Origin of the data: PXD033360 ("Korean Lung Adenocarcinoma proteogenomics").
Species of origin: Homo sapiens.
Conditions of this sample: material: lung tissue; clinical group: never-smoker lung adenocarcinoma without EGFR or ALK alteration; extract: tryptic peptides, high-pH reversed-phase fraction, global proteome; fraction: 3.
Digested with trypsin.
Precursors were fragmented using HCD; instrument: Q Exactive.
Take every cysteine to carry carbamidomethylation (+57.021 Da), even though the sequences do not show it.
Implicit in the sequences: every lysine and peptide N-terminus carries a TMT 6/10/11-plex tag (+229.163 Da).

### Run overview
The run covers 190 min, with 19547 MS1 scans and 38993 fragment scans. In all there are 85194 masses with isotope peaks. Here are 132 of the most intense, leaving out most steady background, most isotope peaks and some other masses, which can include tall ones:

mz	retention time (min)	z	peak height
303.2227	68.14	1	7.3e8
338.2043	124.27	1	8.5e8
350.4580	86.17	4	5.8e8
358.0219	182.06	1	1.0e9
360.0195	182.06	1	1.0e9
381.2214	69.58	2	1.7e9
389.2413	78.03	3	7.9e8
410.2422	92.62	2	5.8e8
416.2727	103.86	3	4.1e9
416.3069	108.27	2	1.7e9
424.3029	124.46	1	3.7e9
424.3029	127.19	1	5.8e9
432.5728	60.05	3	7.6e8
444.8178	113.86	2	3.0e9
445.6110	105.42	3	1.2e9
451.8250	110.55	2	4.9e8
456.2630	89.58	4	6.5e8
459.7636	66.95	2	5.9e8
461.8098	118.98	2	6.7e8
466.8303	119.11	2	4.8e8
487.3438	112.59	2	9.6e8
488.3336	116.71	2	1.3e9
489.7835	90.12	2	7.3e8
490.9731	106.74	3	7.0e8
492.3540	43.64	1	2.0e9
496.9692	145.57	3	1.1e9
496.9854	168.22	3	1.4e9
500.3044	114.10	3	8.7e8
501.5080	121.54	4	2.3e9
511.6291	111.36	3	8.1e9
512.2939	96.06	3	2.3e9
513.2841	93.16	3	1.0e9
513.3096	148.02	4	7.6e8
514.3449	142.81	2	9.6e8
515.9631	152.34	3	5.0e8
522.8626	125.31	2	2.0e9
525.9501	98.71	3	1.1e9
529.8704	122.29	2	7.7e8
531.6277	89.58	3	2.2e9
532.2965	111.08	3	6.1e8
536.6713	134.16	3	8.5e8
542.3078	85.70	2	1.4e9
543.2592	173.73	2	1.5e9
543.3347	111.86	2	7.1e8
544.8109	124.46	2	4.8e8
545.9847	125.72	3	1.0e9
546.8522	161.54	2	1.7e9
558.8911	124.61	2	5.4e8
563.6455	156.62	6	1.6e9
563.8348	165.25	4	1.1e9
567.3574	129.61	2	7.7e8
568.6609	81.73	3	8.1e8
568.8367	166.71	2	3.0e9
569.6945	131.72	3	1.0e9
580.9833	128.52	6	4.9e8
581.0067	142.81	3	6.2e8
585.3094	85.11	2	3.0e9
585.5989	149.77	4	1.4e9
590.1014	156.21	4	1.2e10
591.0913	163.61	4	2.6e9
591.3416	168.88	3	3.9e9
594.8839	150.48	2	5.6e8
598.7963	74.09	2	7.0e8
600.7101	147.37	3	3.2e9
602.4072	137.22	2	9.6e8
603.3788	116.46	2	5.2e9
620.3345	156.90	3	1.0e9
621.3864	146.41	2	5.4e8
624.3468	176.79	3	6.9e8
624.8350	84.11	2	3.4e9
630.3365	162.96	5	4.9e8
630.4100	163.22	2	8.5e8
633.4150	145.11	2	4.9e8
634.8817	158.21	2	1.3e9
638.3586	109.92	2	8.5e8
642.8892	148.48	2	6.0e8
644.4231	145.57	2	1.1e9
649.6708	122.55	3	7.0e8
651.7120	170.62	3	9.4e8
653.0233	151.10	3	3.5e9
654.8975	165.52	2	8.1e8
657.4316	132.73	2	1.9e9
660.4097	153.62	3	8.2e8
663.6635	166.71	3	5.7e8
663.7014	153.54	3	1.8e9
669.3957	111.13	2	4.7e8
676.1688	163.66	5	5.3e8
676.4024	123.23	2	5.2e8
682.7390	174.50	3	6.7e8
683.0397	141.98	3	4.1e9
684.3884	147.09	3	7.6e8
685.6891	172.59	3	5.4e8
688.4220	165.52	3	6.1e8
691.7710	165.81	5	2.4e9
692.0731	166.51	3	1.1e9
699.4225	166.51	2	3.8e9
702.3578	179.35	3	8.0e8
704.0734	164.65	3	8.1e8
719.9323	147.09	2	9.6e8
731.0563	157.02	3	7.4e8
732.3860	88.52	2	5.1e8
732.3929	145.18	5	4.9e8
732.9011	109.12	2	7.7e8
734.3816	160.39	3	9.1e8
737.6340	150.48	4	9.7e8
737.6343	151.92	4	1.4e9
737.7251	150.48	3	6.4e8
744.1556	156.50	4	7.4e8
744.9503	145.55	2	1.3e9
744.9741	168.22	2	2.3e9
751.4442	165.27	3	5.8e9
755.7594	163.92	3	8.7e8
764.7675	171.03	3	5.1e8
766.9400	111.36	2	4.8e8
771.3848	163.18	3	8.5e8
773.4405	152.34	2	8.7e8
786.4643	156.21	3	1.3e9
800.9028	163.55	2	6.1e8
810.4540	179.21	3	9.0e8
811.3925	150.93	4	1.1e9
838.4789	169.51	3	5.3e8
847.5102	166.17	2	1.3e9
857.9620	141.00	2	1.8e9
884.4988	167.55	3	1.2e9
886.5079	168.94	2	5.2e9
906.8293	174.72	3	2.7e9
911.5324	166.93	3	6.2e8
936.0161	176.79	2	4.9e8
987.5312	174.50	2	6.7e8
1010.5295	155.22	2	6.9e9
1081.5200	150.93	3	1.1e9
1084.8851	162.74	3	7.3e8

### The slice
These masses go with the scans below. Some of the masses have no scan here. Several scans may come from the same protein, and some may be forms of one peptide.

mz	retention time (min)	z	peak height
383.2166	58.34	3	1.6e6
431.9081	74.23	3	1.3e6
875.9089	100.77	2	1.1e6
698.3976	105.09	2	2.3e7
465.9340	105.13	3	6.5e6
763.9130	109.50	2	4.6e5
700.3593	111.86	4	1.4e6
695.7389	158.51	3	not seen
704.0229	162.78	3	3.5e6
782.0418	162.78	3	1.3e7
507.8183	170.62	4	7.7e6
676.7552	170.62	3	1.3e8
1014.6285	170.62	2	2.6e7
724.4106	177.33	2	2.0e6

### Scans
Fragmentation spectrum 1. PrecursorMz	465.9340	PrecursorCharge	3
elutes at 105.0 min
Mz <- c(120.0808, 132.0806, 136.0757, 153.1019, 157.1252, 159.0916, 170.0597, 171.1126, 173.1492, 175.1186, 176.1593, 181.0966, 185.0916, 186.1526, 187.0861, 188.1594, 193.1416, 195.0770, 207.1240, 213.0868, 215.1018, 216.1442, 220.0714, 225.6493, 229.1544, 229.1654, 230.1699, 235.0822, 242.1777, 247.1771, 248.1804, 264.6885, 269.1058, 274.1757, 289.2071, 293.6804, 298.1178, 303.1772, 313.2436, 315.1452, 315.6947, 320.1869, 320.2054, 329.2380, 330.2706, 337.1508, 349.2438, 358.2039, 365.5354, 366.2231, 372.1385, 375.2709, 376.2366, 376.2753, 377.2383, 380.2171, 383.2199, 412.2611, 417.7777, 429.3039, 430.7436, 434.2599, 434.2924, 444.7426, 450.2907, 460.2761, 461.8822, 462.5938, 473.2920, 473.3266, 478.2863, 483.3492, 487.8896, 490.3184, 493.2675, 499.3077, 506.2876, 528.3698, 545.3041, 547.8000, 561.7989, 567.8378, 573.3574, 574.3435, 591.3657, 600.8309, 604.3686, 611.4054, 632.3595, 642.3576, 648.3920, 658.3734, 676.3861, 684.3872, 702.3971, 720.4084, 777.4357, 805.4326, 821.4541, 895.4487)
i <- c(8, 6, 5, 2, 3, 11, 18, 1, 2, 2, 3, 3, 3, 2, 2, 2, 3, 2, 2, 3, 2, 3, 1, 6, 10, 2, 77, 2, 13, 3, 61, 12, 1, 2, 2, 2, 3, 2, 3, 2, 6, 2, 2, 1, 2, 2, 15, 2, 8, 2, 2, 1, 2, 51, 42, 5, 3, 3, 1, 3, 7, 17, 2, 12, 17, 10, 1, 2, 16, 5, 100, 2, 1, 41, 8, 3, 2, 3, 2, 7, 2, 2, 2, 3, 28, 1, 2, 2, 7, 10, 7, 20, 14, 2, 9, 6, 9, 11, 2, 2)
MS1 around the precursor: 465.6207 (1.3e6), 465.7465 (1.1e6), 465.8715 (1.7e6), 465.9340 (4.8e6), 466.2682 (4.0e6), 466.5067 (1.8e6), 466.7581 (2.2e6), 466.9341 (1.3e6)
Ions assigned: 376.2753 (y1 +K), 490.3184 (y2 +N), 591.3657 (y3 +T), 720.4084 (y4 +E), 821.4541 (y5 +T), 377.2383 (b1 +F), 478.2863 (b2 +T), 676.3861 (b4 +PT), 805.4326 (b5 +E), 473.2920 (y2-NH3), 573.3574 (y3-H2O), 574.3435 (y3-NH3), 702.3971 (y4-H2O), 460.2761 (b2-H2O), 658.3734 (b4-H2O), 349.2438 (a1), 450.2907 (a2), 648.3920 (a4), 777.4357 (a5), 120.0808 (immonium F), 230.1699 (whole tag)
Proposed peptide: FTPTETNK
Estimated confidence: 99%

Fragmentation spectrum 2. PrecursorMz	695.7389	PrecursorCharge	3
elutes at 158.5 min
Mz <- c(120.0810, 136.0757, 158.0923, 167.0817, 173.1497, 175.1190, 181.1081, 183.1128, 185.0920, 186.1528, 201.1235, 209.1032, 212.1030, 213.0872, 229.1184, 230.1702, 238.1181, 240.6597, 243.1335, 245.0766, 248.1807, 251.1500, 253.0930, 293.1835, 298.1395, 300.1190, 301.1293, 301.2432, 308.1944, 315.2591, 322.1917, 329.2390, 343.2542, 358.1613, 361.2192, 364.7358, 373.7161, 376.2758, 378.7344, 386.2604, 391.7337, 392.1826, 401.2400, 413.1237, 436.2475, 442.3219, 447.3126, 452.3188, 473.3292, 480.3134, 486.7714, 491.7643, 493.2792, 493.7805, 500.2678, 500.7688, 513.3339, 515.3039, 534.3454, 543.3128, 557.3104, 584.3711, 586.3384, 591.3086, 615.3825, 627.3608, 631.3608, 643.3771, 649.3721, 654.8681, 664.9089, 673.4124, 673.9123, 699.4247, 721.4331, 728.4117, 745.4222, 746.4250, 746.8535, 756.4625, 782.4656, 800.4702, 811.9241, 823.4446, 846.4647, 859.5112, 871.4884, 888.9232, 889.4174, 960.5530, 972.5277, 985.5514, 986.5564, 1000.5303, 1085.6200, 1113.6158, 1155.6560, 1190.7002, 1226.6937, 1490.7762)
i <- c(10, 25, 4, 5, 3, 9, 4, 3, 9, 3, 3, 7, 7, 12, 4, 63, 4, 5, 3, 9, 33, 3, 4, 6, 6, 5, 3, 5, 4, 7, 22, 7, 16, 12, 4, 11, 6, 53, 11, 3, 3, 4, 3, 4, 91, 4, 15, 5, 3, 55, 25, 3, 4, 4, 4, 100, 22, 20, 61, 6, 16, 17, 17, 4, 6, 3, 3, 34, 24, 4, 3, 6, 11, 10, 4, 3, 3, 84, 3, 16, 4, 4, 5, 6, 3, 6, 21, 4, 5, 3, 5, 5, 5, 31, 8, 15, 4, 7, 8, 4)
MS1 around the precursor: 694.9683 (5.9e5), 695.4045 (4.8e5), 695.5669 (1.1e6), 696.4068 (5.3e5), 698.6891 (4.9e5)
Ions assigned: 376.2758 (y1 +K), 447.3126 (y2 +A), 534.3454 (y3 +S), 649.3721 (y4 +D), 746.4250 (y5 +P), 373.7161 (y5²⁺), 859.5112 (y6 +I), 343.2542 (b1 +I), 480.3134 (b2 +H), 240.6597 (b2²⁺), 643.3771 (b3 +Y), 322.1917 (b3²⁺), 756.4625 (b4 +I), 378.7344 (b4²⁺), 871.4884 (b5 +D), 436.2475 (b5²⁺), 1000.5303 (b6 +E), 500.7688 (b6²⁺), 1113.6158 (b7 +L), 557.3104 (b7²⁺), 1226.6937 (b8 +L), 631.3608 (y4-H2O), 728.4117 (y5-H2O), 491.7643 (b6-H2O²⁺), 846.4647 (b13-H2O²⁺), 315.2591 (a1), 452.3188 (a2), 615.3825 (a3), 1085.6200 (a7), 185.0920 (internal PD-CO), 201.1235 (internal ID-CO), 213.0872 (internal PD), 229.1184 (internal ID), 243.1335 (internal EL), 245.0766 (internal DE), 300.1190 (internal PDS), 301.1293 (internal HY), 358.1613 (internal IDE), 392.1826 (internal YID), 136.0757 (immonium Y), 230.1702 (whole tag)
Proposed peptide: IHYIDELLIPDSAK
Estimated confidence: 99%

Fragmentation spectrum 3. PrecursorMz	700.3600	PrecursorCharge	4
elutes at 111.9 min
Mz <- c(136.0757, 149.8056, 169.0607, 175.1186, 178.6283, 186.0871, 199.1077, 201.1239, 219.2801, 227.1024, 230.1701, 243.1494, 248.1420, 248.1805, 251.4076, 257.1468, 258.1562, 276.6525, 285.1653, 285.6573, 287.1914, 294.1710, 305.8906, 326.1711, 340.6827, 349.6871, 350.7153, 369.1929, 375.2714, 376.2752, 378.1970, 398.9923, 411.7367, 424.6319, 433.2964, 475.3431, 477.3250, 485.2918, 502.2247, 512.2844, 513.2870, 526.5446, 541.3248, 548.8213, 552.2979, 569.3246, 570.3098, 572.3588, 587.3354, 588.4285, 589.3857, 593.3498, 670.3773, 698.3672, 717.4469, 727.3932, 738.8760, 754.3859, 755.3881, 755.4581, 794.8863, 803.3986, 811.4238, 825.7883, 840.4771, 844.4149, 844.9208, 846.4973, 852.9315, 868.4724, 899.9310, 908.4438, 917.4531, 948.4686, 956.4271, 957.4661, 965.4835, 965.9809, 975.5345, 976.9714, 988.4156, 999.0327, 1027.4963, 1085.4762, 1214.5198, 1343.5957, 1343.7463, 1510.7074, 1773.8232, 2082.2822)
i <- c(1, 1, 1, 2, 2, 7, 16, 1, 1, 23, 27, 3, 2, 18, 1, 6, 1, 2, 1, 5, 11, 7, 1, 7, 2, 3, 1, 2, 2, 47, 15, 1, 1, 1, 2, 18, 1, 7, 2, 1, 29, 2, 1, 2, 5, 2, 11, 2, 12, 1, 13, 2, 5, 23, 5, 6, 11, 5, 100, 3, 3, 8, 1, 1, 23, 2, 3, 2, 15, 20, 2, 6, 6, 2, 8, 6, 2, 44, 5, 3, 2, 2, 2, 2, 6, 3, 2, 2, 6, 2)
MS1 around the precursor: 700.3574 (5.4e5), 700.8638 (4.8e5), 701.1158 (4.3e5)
Ions assigned: 376.2752 (y1 +K), 475.3431 (y2 +V), 589.3857 (y3 +N), 717.4469 (y4 +Q), 975.5345 (y6 +EE), 738.8760 (y10²⁺), 803.3986 (y11²⁺ +E), 852.9315 (y12²⁺ +V), 917.4531 (y13²⁺ +E), 965.9809 (y14²⁺ +P), 287.1914 (b1 +G), 513.2870 (b3 +PE), 570.3098 (b4 +G), 698.3672 (b5 +Q), 755.3881 (b6 +G), 868.4724 (b7 +L), 976.9714 (b16²⁺), 572.3588 (y3-NH3), 350.7153 (y4-NH3²⁺), 794.8863 (y11-NH3²⁺), 844.4149 (y12-NH3²⁺), 908.4438 (y13-H2O²⁺), 957.4661 (y14-NH3²⁺), 552.2979 (b4-H2O), 485.2918 (a3), 727.3932 (a6), 840.4771 (a7), 186.0871 (internal GQ), 199.1077 (internal PE-CO), 227.1024 (internal PE), 258.1562 (internal TR), 326.1711 (internal PEV), 502.2247 (internal TRED), 230.1701 (whole tag), 844.9208 (y12-NH3²⁺ iso1)
Proposed peptide: GPEGQGLPEVETREDEEQNVK
Estimated confidence: 99%

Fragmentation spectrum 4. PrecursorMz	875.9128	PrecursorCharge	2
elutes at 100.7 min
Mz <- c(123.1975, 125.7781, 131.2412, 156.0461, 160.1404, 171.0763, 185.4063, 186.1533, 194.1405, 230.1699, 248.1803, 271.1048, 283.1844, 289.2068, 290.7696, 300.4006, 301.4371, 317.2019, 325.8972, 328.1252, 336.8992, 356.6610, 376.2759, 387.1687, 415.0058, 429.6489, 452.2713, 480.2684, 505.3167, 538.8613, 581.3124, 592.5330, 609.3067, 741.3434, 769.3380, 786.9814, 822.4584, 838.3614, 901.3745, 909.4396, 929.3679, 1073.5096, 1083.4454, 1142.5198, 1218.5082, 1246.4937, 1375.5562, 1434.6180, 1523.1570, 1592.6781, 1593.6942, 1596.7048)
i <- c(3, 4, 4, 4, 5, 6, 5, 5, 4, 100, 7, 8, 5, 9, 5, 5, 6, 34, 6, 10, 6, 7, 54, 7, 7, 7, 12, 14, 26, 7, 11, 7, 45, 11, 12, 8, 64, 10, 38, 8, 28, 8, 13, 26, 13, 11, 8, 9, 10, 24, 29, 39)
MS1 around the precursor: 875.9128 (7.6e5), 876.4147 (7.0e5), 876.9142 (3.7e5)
Ions assigned: 376.2759 (y1 +K), 505.3167 (y2 +E), 822.4584 (y5 +PGY), 1142.5198 (y7 +CC), 1434.6180 (y9 +YE), 317.2019 (b1 +S), 480.2684 (b2 +Y), 609.3067 (b3 +E), 769.3380 (b4 +C), 929.3679 (b5 +C), 1083.4454 (b7 +PG), 1246.4937 (b8 +Y), 1375.5562 (b9 +E), 289.2068 (a1), 452.2713 (a2), 581.3124 (a3), 741.3434 (a4), 901.3745 (a5), 1218.5082 (a8), 230.1699 (whole tag)
Proposed peptide: SYECCPGYEK
Estimated confidence: 99%

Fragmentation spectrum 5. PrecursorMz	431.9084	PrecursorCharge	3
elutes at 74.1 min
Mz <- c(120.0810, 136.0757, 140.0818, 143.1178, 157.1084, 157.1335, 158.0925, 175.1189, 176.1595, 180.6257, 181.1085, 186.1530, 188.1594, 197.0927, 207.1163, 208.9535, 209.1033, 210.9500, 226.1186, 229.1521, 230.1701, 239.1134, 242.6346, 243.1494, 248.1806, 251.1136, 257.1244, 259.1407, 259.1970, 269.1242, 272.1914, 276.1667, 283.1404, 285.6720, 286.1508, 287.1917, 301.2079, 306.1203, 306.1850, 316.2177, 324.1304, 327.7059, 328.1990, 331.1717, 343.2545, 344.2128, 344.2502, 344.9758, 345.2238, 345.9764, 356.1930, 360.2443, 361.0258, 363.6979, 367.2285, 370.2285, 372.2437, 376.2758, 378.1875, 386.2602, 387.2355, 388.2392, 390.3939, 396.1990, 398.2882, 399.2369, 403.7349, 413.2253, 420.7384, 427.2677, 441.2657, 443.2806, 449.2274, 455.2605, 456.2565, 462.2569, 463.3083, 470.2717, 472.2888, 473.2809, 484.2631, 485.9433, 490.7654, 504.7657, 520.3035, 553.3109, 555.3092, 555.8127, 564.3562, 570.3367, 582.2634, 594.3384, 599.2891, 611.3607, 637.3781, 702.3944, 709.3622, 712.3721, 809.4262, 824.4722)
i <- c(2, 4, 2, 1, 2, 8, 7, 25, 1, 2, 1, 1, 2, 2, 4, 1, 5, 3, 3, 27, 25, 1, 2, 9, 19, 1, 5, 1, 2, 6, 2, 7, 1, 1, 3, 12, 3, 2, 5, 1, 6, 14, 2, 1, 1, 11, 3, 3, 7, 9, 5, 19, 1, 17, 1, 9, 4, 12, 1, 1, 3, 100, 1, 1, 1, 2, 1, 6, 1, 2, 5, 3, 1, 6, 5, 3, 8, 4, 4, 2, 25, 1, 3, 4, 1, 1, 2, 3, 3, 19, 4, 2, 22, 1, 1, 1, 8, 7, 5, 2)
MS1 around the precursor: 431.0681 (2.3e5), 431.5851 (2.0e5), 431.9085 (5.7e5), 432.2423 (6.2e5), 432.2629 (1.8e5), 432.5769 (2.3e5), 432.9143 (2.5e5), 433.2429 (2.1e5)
Ions assigned: 175.1189 (y1 +R), 276.1667 (y2 +T), 413.2253 (y3 +H), 207.1163 (y3²⁺), 484.2631 (y4 +A), 242.6346 (y4²⁺), 599.2891 (y5 +D), 712.3721 (y6 +I), 809.4262 (y7 +P), 287.1917 (b1 +G), 388.2392 (b2 +T), 157.1084 (y1-H2O), 158.0925 (y1-NH3), 259.1407 (y2-NH3), 396.1990 (y3-NH3), 582.2634 (y5-NH3), 370.2285 (b2-H2O), 259.1970 (a1), 360.2443 (a2), 181.1085 (internal AH-CO), 209.1033 (internal AH), 239.1134 (internal HT), 324.1304 (internal DAH), 230.1701 (whole tag)
Proposed peptide: GTPPIDAHTR
Estimated confidence: 99%

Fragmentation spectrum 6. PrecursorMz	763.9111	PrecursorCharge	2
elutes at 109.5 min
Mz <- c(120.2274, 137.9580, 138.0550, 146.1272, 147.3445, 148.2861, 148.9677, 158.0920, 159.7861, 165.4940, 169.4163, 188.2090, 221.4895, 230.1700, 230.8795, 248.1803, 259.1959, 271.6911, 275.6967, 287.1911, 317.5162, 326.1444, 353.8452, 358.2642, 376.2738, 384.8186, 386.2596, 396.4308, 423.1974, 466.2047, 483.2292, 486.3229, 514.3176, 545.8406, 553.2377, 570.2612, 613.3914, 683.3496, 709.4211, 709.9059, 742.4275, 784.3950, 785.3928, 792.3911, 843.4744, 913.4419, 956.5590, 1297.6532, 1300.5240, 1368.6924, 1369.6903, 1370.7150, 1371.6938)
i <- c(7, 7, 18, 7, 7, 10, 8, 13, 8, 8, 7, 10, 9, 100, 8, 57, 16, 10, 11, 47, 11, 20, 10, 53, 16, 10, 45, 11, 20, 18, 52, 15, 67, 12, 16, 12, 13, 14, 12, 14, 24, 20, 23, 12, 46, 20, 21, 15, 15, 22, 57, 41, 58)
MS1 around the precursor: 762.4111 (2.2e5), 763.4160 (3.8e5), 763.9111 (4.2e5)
Ions assigned: no ion series assigned
Proposed peptide: unidentified

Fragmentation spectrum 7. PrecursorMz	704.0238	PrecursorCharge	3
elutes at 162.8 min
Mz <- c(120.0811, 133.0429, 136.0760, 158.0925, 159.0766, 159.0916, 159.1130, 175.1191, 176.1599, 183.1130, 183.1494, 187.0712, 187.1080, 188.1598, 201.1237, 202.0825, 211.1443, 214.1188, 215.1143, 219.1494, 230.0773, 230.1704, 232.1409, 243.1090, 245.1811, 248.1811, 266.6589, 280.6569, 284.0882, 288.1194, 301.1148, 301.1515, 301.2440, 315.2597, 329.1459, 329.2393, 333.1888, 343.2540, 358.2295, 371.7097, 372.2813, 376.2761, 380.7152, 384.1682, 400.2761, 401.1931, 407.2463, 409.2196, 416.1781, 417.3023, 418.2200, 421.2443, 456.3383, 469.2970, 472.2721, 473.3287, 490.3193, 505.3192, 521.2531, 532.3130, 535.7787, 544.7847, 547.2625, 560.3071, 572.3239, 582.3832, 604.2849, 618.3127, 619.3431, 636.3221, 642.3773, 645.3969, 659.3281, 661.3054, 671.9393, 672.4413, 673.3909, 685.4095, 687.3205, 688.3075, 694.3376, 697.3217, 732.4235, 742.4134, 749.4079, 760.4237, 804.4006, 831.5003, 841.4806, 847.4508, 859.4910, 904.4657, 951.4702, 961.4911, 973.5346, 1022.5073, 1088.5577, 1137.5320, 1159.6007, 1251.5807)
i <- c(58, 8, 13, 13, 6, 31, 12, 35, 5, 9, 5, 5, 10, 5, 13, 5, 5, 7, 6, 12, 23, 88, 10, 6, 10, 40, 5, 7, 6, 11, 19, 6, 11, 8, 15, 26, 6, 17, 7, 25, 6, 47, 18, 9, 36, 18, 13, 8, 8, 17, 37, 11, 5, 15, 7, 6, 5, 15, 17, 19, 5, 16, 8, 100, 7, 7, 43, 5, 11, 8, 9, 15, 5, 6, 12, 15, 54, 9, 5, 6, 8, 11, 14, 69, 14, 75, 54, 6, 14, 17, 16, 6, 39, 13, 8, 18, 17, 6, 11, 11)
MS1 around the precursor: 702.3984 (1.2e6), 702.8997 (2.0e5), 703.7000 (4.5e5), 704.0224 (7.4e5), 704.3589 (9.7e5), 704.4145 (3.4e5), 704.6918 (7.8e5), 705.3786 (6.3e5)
Ions assigned: 175.1191 (y1 +R), 232.1409 (y2 +G), 418.2200 (y3 +W), 547.2625 (y4 +E), 604.2849 (y5 +G), 804.4006 (y7 +VT), 951.4702 (y8 +F), 1022.5073 (y9 +A), 1137.5320 (y10 +D), 1251.5807 (y11 +N), 329.2393 (b1 +V), 400.2761 (b2 +A), 560.3071 (b3 +C), 673.3909 (b4 +L), 760.4237 (b5 +S), 859.4910 (b6 +V), 973.5346 (b7 +N), 1088.5577 (b8 +D), 1159.6007 (b9 +A), 158.0925 (y1-NH3), 215.1143 (y2-NH3), 401.1931 (y3-NH3), 687.3205 (y6-H2O), 688.3075 (y6-NH3), 742.4134 (b5-H2O), 841.4806 (b6-H2O), 301.2440 (a1), 372.2813 (a2), 532.3130 (a3), 645.3969 (a4), 732.4235 (a5), 831.5003 (a6), 159.0766 (internal TG), 159.1130 (internal SV-CO), 183.1130 (internal LS-H2O), 187.0712 (internal DA), 187.1080 (internal SV), 201.1237 (internal LS), 202.0825 (internal ND-CO), 214.1188 (internal VN), 230.0773 (internal ND), 288.1194 (internal TGE), 301.1148 (internal NDA), 301.1515 (internal SVN), 329.1459 (internal VND), 416.1781 (internal SVND), 120.0811 (immonium F), 133.0429 (immonium C(cam)), 159.0916 (immonium W), 230.1704 (whole tag)
Proposed peptide: VACLSVNDAFVTGEWGR
Estimated confidence: 99%

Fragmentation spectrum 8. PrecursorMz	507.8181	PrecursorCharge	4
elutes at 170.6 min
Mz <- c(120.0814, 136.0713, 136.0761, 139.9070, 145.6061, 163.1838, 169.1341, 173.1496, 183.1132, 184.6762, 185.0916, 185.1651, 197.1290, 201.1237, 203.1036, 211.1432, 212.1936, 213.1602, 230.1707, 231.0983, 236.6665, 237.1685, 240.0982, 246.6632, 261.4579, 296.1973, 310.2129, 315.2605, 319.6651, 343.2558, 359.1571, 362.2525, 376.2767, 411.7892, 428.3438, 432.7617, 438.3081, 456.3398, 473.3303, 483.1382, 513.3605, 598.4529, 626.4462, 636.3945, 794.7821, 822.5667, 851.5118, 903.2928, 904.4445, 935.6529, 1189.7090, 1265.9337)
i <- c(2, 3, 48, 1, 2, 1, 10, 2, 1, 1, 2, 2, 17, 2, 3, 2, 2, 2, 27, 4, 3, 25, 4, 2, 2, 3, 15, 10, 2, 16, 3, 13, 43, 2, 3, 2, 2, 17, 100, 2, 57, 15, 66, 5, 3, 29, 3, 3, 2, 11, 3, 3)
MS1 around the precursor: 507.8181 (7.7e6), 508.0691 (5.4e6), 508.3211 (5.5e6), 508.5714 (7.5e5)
Ions assigned: 376.2767 (y1 +K), 473.3303 (y2 +P), 237.1685 (y2²⁺), 636.3945 (y3 +Y), 343.2558 (b1 +I), 456.3398 (b2 +L), 513.3605 (b3 +G), 626.4462 (b4 +I), 822.5667 (b6 +PV), 935.6529 (b7 +I), 315.2605 (a1), 428.3438 (a2), 598.4529 (a4), 169.1341 (internal PV-CO), 183.1132 (internal VT-H2O), 185.1651 (internal VI-CO), 197.1290 (internal PV), 201.1237 (internal VT), 203.1036 (internal TE-CO), 211.1432 (internal IP), 213.1602 (internal VI), 231.0983 (internal TE), 310.2129 (internal IPV), 359.1571 (internal TEQ), 136.0761 (immonium Y), 230.1707 (whole tag)
Proposed peptide: ILGIPVIVTEQYPK
Estimated confidence: 99%

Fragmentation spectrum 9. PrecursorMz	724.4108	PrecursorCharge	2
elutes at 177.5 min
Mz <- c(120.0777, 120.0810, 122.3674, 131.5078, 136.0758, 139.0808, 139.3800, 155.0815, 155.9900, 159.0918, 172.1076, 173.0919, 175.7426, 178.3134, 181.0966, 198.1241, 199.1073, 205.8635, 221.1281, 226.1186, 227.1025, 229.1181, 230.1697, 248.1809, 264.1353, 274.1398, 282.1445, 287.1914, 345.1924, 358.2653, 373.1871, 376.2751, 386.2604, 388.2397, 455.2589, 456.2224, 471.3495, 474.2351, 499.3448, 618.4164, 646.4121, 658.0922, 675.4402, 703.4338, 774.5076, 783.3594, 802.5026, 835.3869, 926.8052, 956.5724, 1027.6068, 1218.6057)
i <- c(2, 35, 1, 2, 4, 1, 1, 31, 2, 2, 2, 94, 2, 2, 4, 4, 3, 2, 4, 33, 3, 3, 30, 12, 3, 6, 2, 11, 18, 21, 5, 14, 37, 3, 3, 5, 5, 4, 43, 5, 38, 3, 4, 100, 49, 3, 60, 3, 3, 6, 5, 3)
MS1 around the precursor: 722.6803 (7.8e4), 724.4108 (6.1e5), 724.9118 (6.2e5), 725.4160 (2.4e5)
Ions assigned: 173.0919 (y2 +PG), 274.1398 (y3 +T), 287.1914 (b1 +G), 386.2604 (b2 +V), 499.3448 (b3 +L), 646.4121 (b4 +F), 703.4338 (b5 +G), 802.5026 (b6 +V), 956.5724 (b8 +PG), 1027.6068 (b9 +A), 155.0815 (y2-H2O), 474.2351 (y5-H2O), 358.2653 (a2), 471.3495 (a3), 618.4164 (a4), 675.4402 (a5), 774.5076 (a6), 181.0966 (internal TP-H2O), 199.1073 (internal TP), 226.1186 (internal PGA), 373.1871 (internal PGAF), 120.0810 (immonium F), 230.1697 (whole tag)
Proposed peptide: GVLFGVPGAFTPG
Estimated confidence: 99%

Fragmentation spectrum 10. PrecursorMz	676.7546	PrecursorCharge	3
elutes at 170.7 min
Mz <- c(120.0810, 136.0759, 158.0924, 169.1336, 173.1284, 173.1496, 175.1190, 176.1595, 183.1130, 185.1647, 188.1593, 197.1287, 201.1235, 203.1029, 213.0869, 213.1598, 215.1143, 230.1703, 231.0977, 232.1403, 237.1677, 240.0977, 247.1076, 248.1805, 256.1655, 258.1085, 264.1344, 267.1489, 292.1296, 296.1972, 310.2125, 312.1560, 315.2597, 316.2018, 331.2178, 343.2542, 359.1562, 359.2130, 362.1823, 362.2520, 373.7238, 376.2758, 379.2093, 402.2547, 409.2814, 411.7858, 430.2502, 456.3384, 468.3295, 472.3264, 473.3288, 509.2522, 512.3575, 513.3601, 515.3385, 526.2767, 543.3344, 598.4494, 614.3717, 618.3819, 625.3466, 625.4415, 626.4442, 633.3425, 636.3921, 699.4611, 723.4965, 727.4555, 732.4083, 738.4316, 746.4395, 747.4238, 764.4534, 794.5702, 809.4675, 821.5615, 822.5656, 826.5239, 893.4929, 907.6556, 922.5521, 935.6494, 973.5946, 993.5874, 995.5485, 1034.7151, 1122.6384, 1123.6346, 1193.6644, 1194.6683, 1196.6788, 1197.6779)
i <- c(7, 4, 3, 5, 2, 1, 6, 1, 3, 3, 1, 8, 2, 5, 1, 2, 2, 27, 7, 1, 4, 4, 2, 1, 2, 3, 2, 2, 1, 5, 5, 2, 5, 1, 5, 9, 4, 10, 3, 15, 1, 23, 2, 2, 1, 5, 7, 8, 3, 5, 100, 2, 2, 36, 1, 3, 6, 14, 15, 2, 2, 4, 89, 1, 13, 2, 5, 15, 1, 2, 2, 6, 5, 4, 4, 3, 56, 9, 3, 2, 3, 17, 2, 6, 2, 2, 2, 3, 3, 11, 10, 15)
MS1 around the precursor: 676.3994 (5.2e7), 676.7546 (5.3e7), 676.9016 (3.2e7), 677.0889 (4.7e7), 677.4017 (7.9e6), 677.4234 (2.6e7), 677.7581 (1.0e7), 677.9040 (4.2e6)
Same neutral mass as scan 8, at another charge and at about the same time. The peaks in common include that scan's b3, b4, b6, b7, y1, y2, y2²⁺ and y3.
Ions assigned: 376.2758 (y1 +K), 473.3288 (y2 +P), 237.1677 (y2²⁺), 636.3921 (y3 +Y), 764.4534 (y4 +Q), 893.4929 (y5 +E), 343.2542 (b1 +I), 456.3384 (b2 +L), 513.3601 (b3 +G), 626.4442 (b4 +I), 723.4965 (b5 +P), 822.5656 (b6 +V), 935.6494 (b7 +I), 1034.7151 (b8 +V), 618.3819 (y3-H2O), 746.4395 (y4-H2O), 747.4238 (y4-NH3), 315.2597 (a1), 598.4494 (a4), 794.5702 (a6), 907.6556 (a7), 169.1336 (internal PV-CO), 173.1284 (internal VT-CO), 183.1130 (internal VT-H2O), 185.1647 (internal VI-CO), 197.1287 (internal PV), 201.1235 (internal VT), 203.1029 (internal TE-CO), 213.0869 (internal TE-H2O), 213.1598 (internal VI), 231.0977 (internal TE), 240.0977 (internal EQ-H2O), 258.1085 (internal EQ), 264.1344 (internal QY-CO), 292.1296 (internal QY), 310.2125 (internal IPV), 359.1562 (internal TEQ), 409.2814 (internal PVIV), 136.0759 (immonium Y), 230.1703 (whole tag)
Proposed peptide: ILGIPVIVTEQYPK
Estimated confidence: 99%
Apparently also in the isolation window: EALAIVFFGR (2+, m/z 676.40): 175.1190 (y1), 232.1403 (y2), 379.2093 (y3), 430.2502 (b2), 526.2767 (y4), 543.3344 (b3), 614.3717 (b4), 625.3466 (y5), 727.4555 (b5), 738.4316 (y6), 809.4675 (y7), 826.5239 (b6), 922.5521 (y8), 973.5946 (b7), 993.5874 (y9)

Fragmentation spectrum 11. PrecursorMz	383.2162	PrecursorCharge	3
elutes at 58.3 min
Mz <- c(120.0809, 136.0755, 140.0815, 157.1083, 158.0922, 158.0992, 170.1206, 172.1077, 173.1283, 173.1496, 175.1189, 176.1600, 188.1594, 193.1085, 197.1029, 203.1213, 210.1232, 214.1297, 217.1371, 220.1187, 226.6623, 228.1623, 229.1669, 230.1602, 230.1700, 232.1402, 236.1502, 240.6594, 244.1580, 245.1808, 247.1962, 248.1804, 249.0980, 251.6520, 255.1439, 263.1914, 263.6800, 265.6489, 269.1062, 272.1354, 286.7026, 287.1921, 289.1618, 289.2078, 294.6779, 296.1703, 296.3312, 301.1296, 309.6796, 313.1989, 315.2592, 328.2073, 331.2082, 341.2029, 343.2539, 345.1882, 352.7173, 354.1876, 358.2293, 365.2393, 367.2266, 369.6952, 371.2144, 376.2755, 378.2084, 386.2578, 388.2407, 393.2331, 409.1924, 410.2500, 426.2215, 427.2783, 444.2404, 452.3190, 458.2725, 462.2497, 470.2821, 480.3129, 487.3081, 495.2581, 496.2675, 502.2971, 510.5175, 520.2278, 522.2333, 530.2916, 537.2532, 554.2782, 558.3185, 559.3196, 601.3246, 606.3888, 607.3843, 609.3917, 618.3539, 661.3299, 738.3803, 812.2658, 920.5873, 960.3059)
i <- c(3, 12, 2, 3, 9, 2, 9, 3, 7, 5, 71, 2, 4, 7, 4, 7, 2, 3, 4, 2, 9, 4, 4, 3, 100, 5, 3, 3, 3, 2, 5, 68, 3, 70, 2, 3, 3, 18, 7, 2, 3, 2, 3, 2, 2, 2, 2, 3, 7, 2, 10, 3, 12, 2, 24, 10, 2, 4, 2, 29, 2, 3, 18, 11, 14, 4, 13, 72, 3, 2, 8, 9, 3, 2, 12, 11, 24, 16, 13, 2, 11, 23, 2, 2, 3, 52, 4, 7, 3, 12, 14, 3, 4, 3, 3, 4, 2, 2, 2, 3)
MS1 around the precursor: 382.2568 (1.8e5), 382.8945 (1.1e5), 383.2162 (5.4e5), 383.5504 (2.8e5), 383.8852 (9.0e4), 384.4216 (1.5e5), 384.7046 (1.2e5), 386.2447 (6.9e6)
Ions assigned: 175.1189 (y1 +R), 388.2407 (y3 +GR), 487.3081 (y4 +V), 244.1580 (y4²⁺), 618.3539 (y5 +M), 309.6796 (y5²⁺), 378.2084 (y6²⁺ +H), 393.2331 (b1 +Y), 530.2916 (b2 +H), 265.6489 (b2²⁺), 661.3299 (b3 +M), 157.1083 (y1-H2O), 158.0922 (y1-NH3), 371.2144 (y3-NH3), 470.2821 (y4-NH3), 601.3246 (y5-NH3), 738.3803 (y6-NH3), 369.6952 (y6-NH3²⁺), 365.2393 (a1), 502.2971 (a2), 214.1297 (internal GR), 269.1062 (internal HM), 313.1989 (internal VGR), 444.2404 (internal MVGR), 136.0755 (immonium Y), 230.1700 (whole tag)
Proposed peptide: YHMVGRR
Estimated confidence: 99%

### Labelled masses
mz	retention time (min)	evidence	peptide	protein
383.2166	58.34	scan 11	YHMVGRR	TGFBI
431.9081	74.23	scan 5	GTPPIDAHTR	TGFBI
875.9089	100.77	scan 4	SYECCPGYEK	TGFBI
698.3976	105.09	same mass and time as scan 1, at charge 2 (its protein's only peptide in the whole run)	FTPTETNK	C9 (rests on one peptide)
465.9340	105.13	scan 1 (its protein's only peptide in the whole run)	FTPTETNK	C9 (rests on one peptide)
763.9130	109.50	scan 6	unknown	-
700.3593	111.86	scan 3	GPEGQGLPEVETREDEEQNVK	CCDC93
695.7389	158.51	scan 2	IHYIDELLIPDSAK	TGFBI
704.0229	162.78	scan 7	VACLSVNDAFVTGEWGR	PRDX5
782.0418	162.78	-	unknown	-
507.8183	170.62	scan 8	ILGIPVIVTEQYPK	ISOC1
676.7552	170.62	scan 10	ILGIPVIVTEQYPK	ISOC1
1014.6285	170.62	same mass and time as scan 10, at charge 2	ILGIPVIVTEQYPK	ISOC1
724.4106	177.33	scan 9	GVLFGVPGAFTPG	PRDX5

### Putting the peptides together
- Scans 2, 4, 5 and 11: 4 peptides of Transforming growth factor-beta-induced protein ig-h3 (TGFBI, Q15582). These scans cover residues 81-90, 173-179, 364-377 and 423-432 of its 683 residues.
- Scans 7 and 9: 2 peptides of Peroxiredoxin-5, mitochondrial (PRDX5, P30044). These scans cover residues 87-99 and 123-139 of its 214 residues.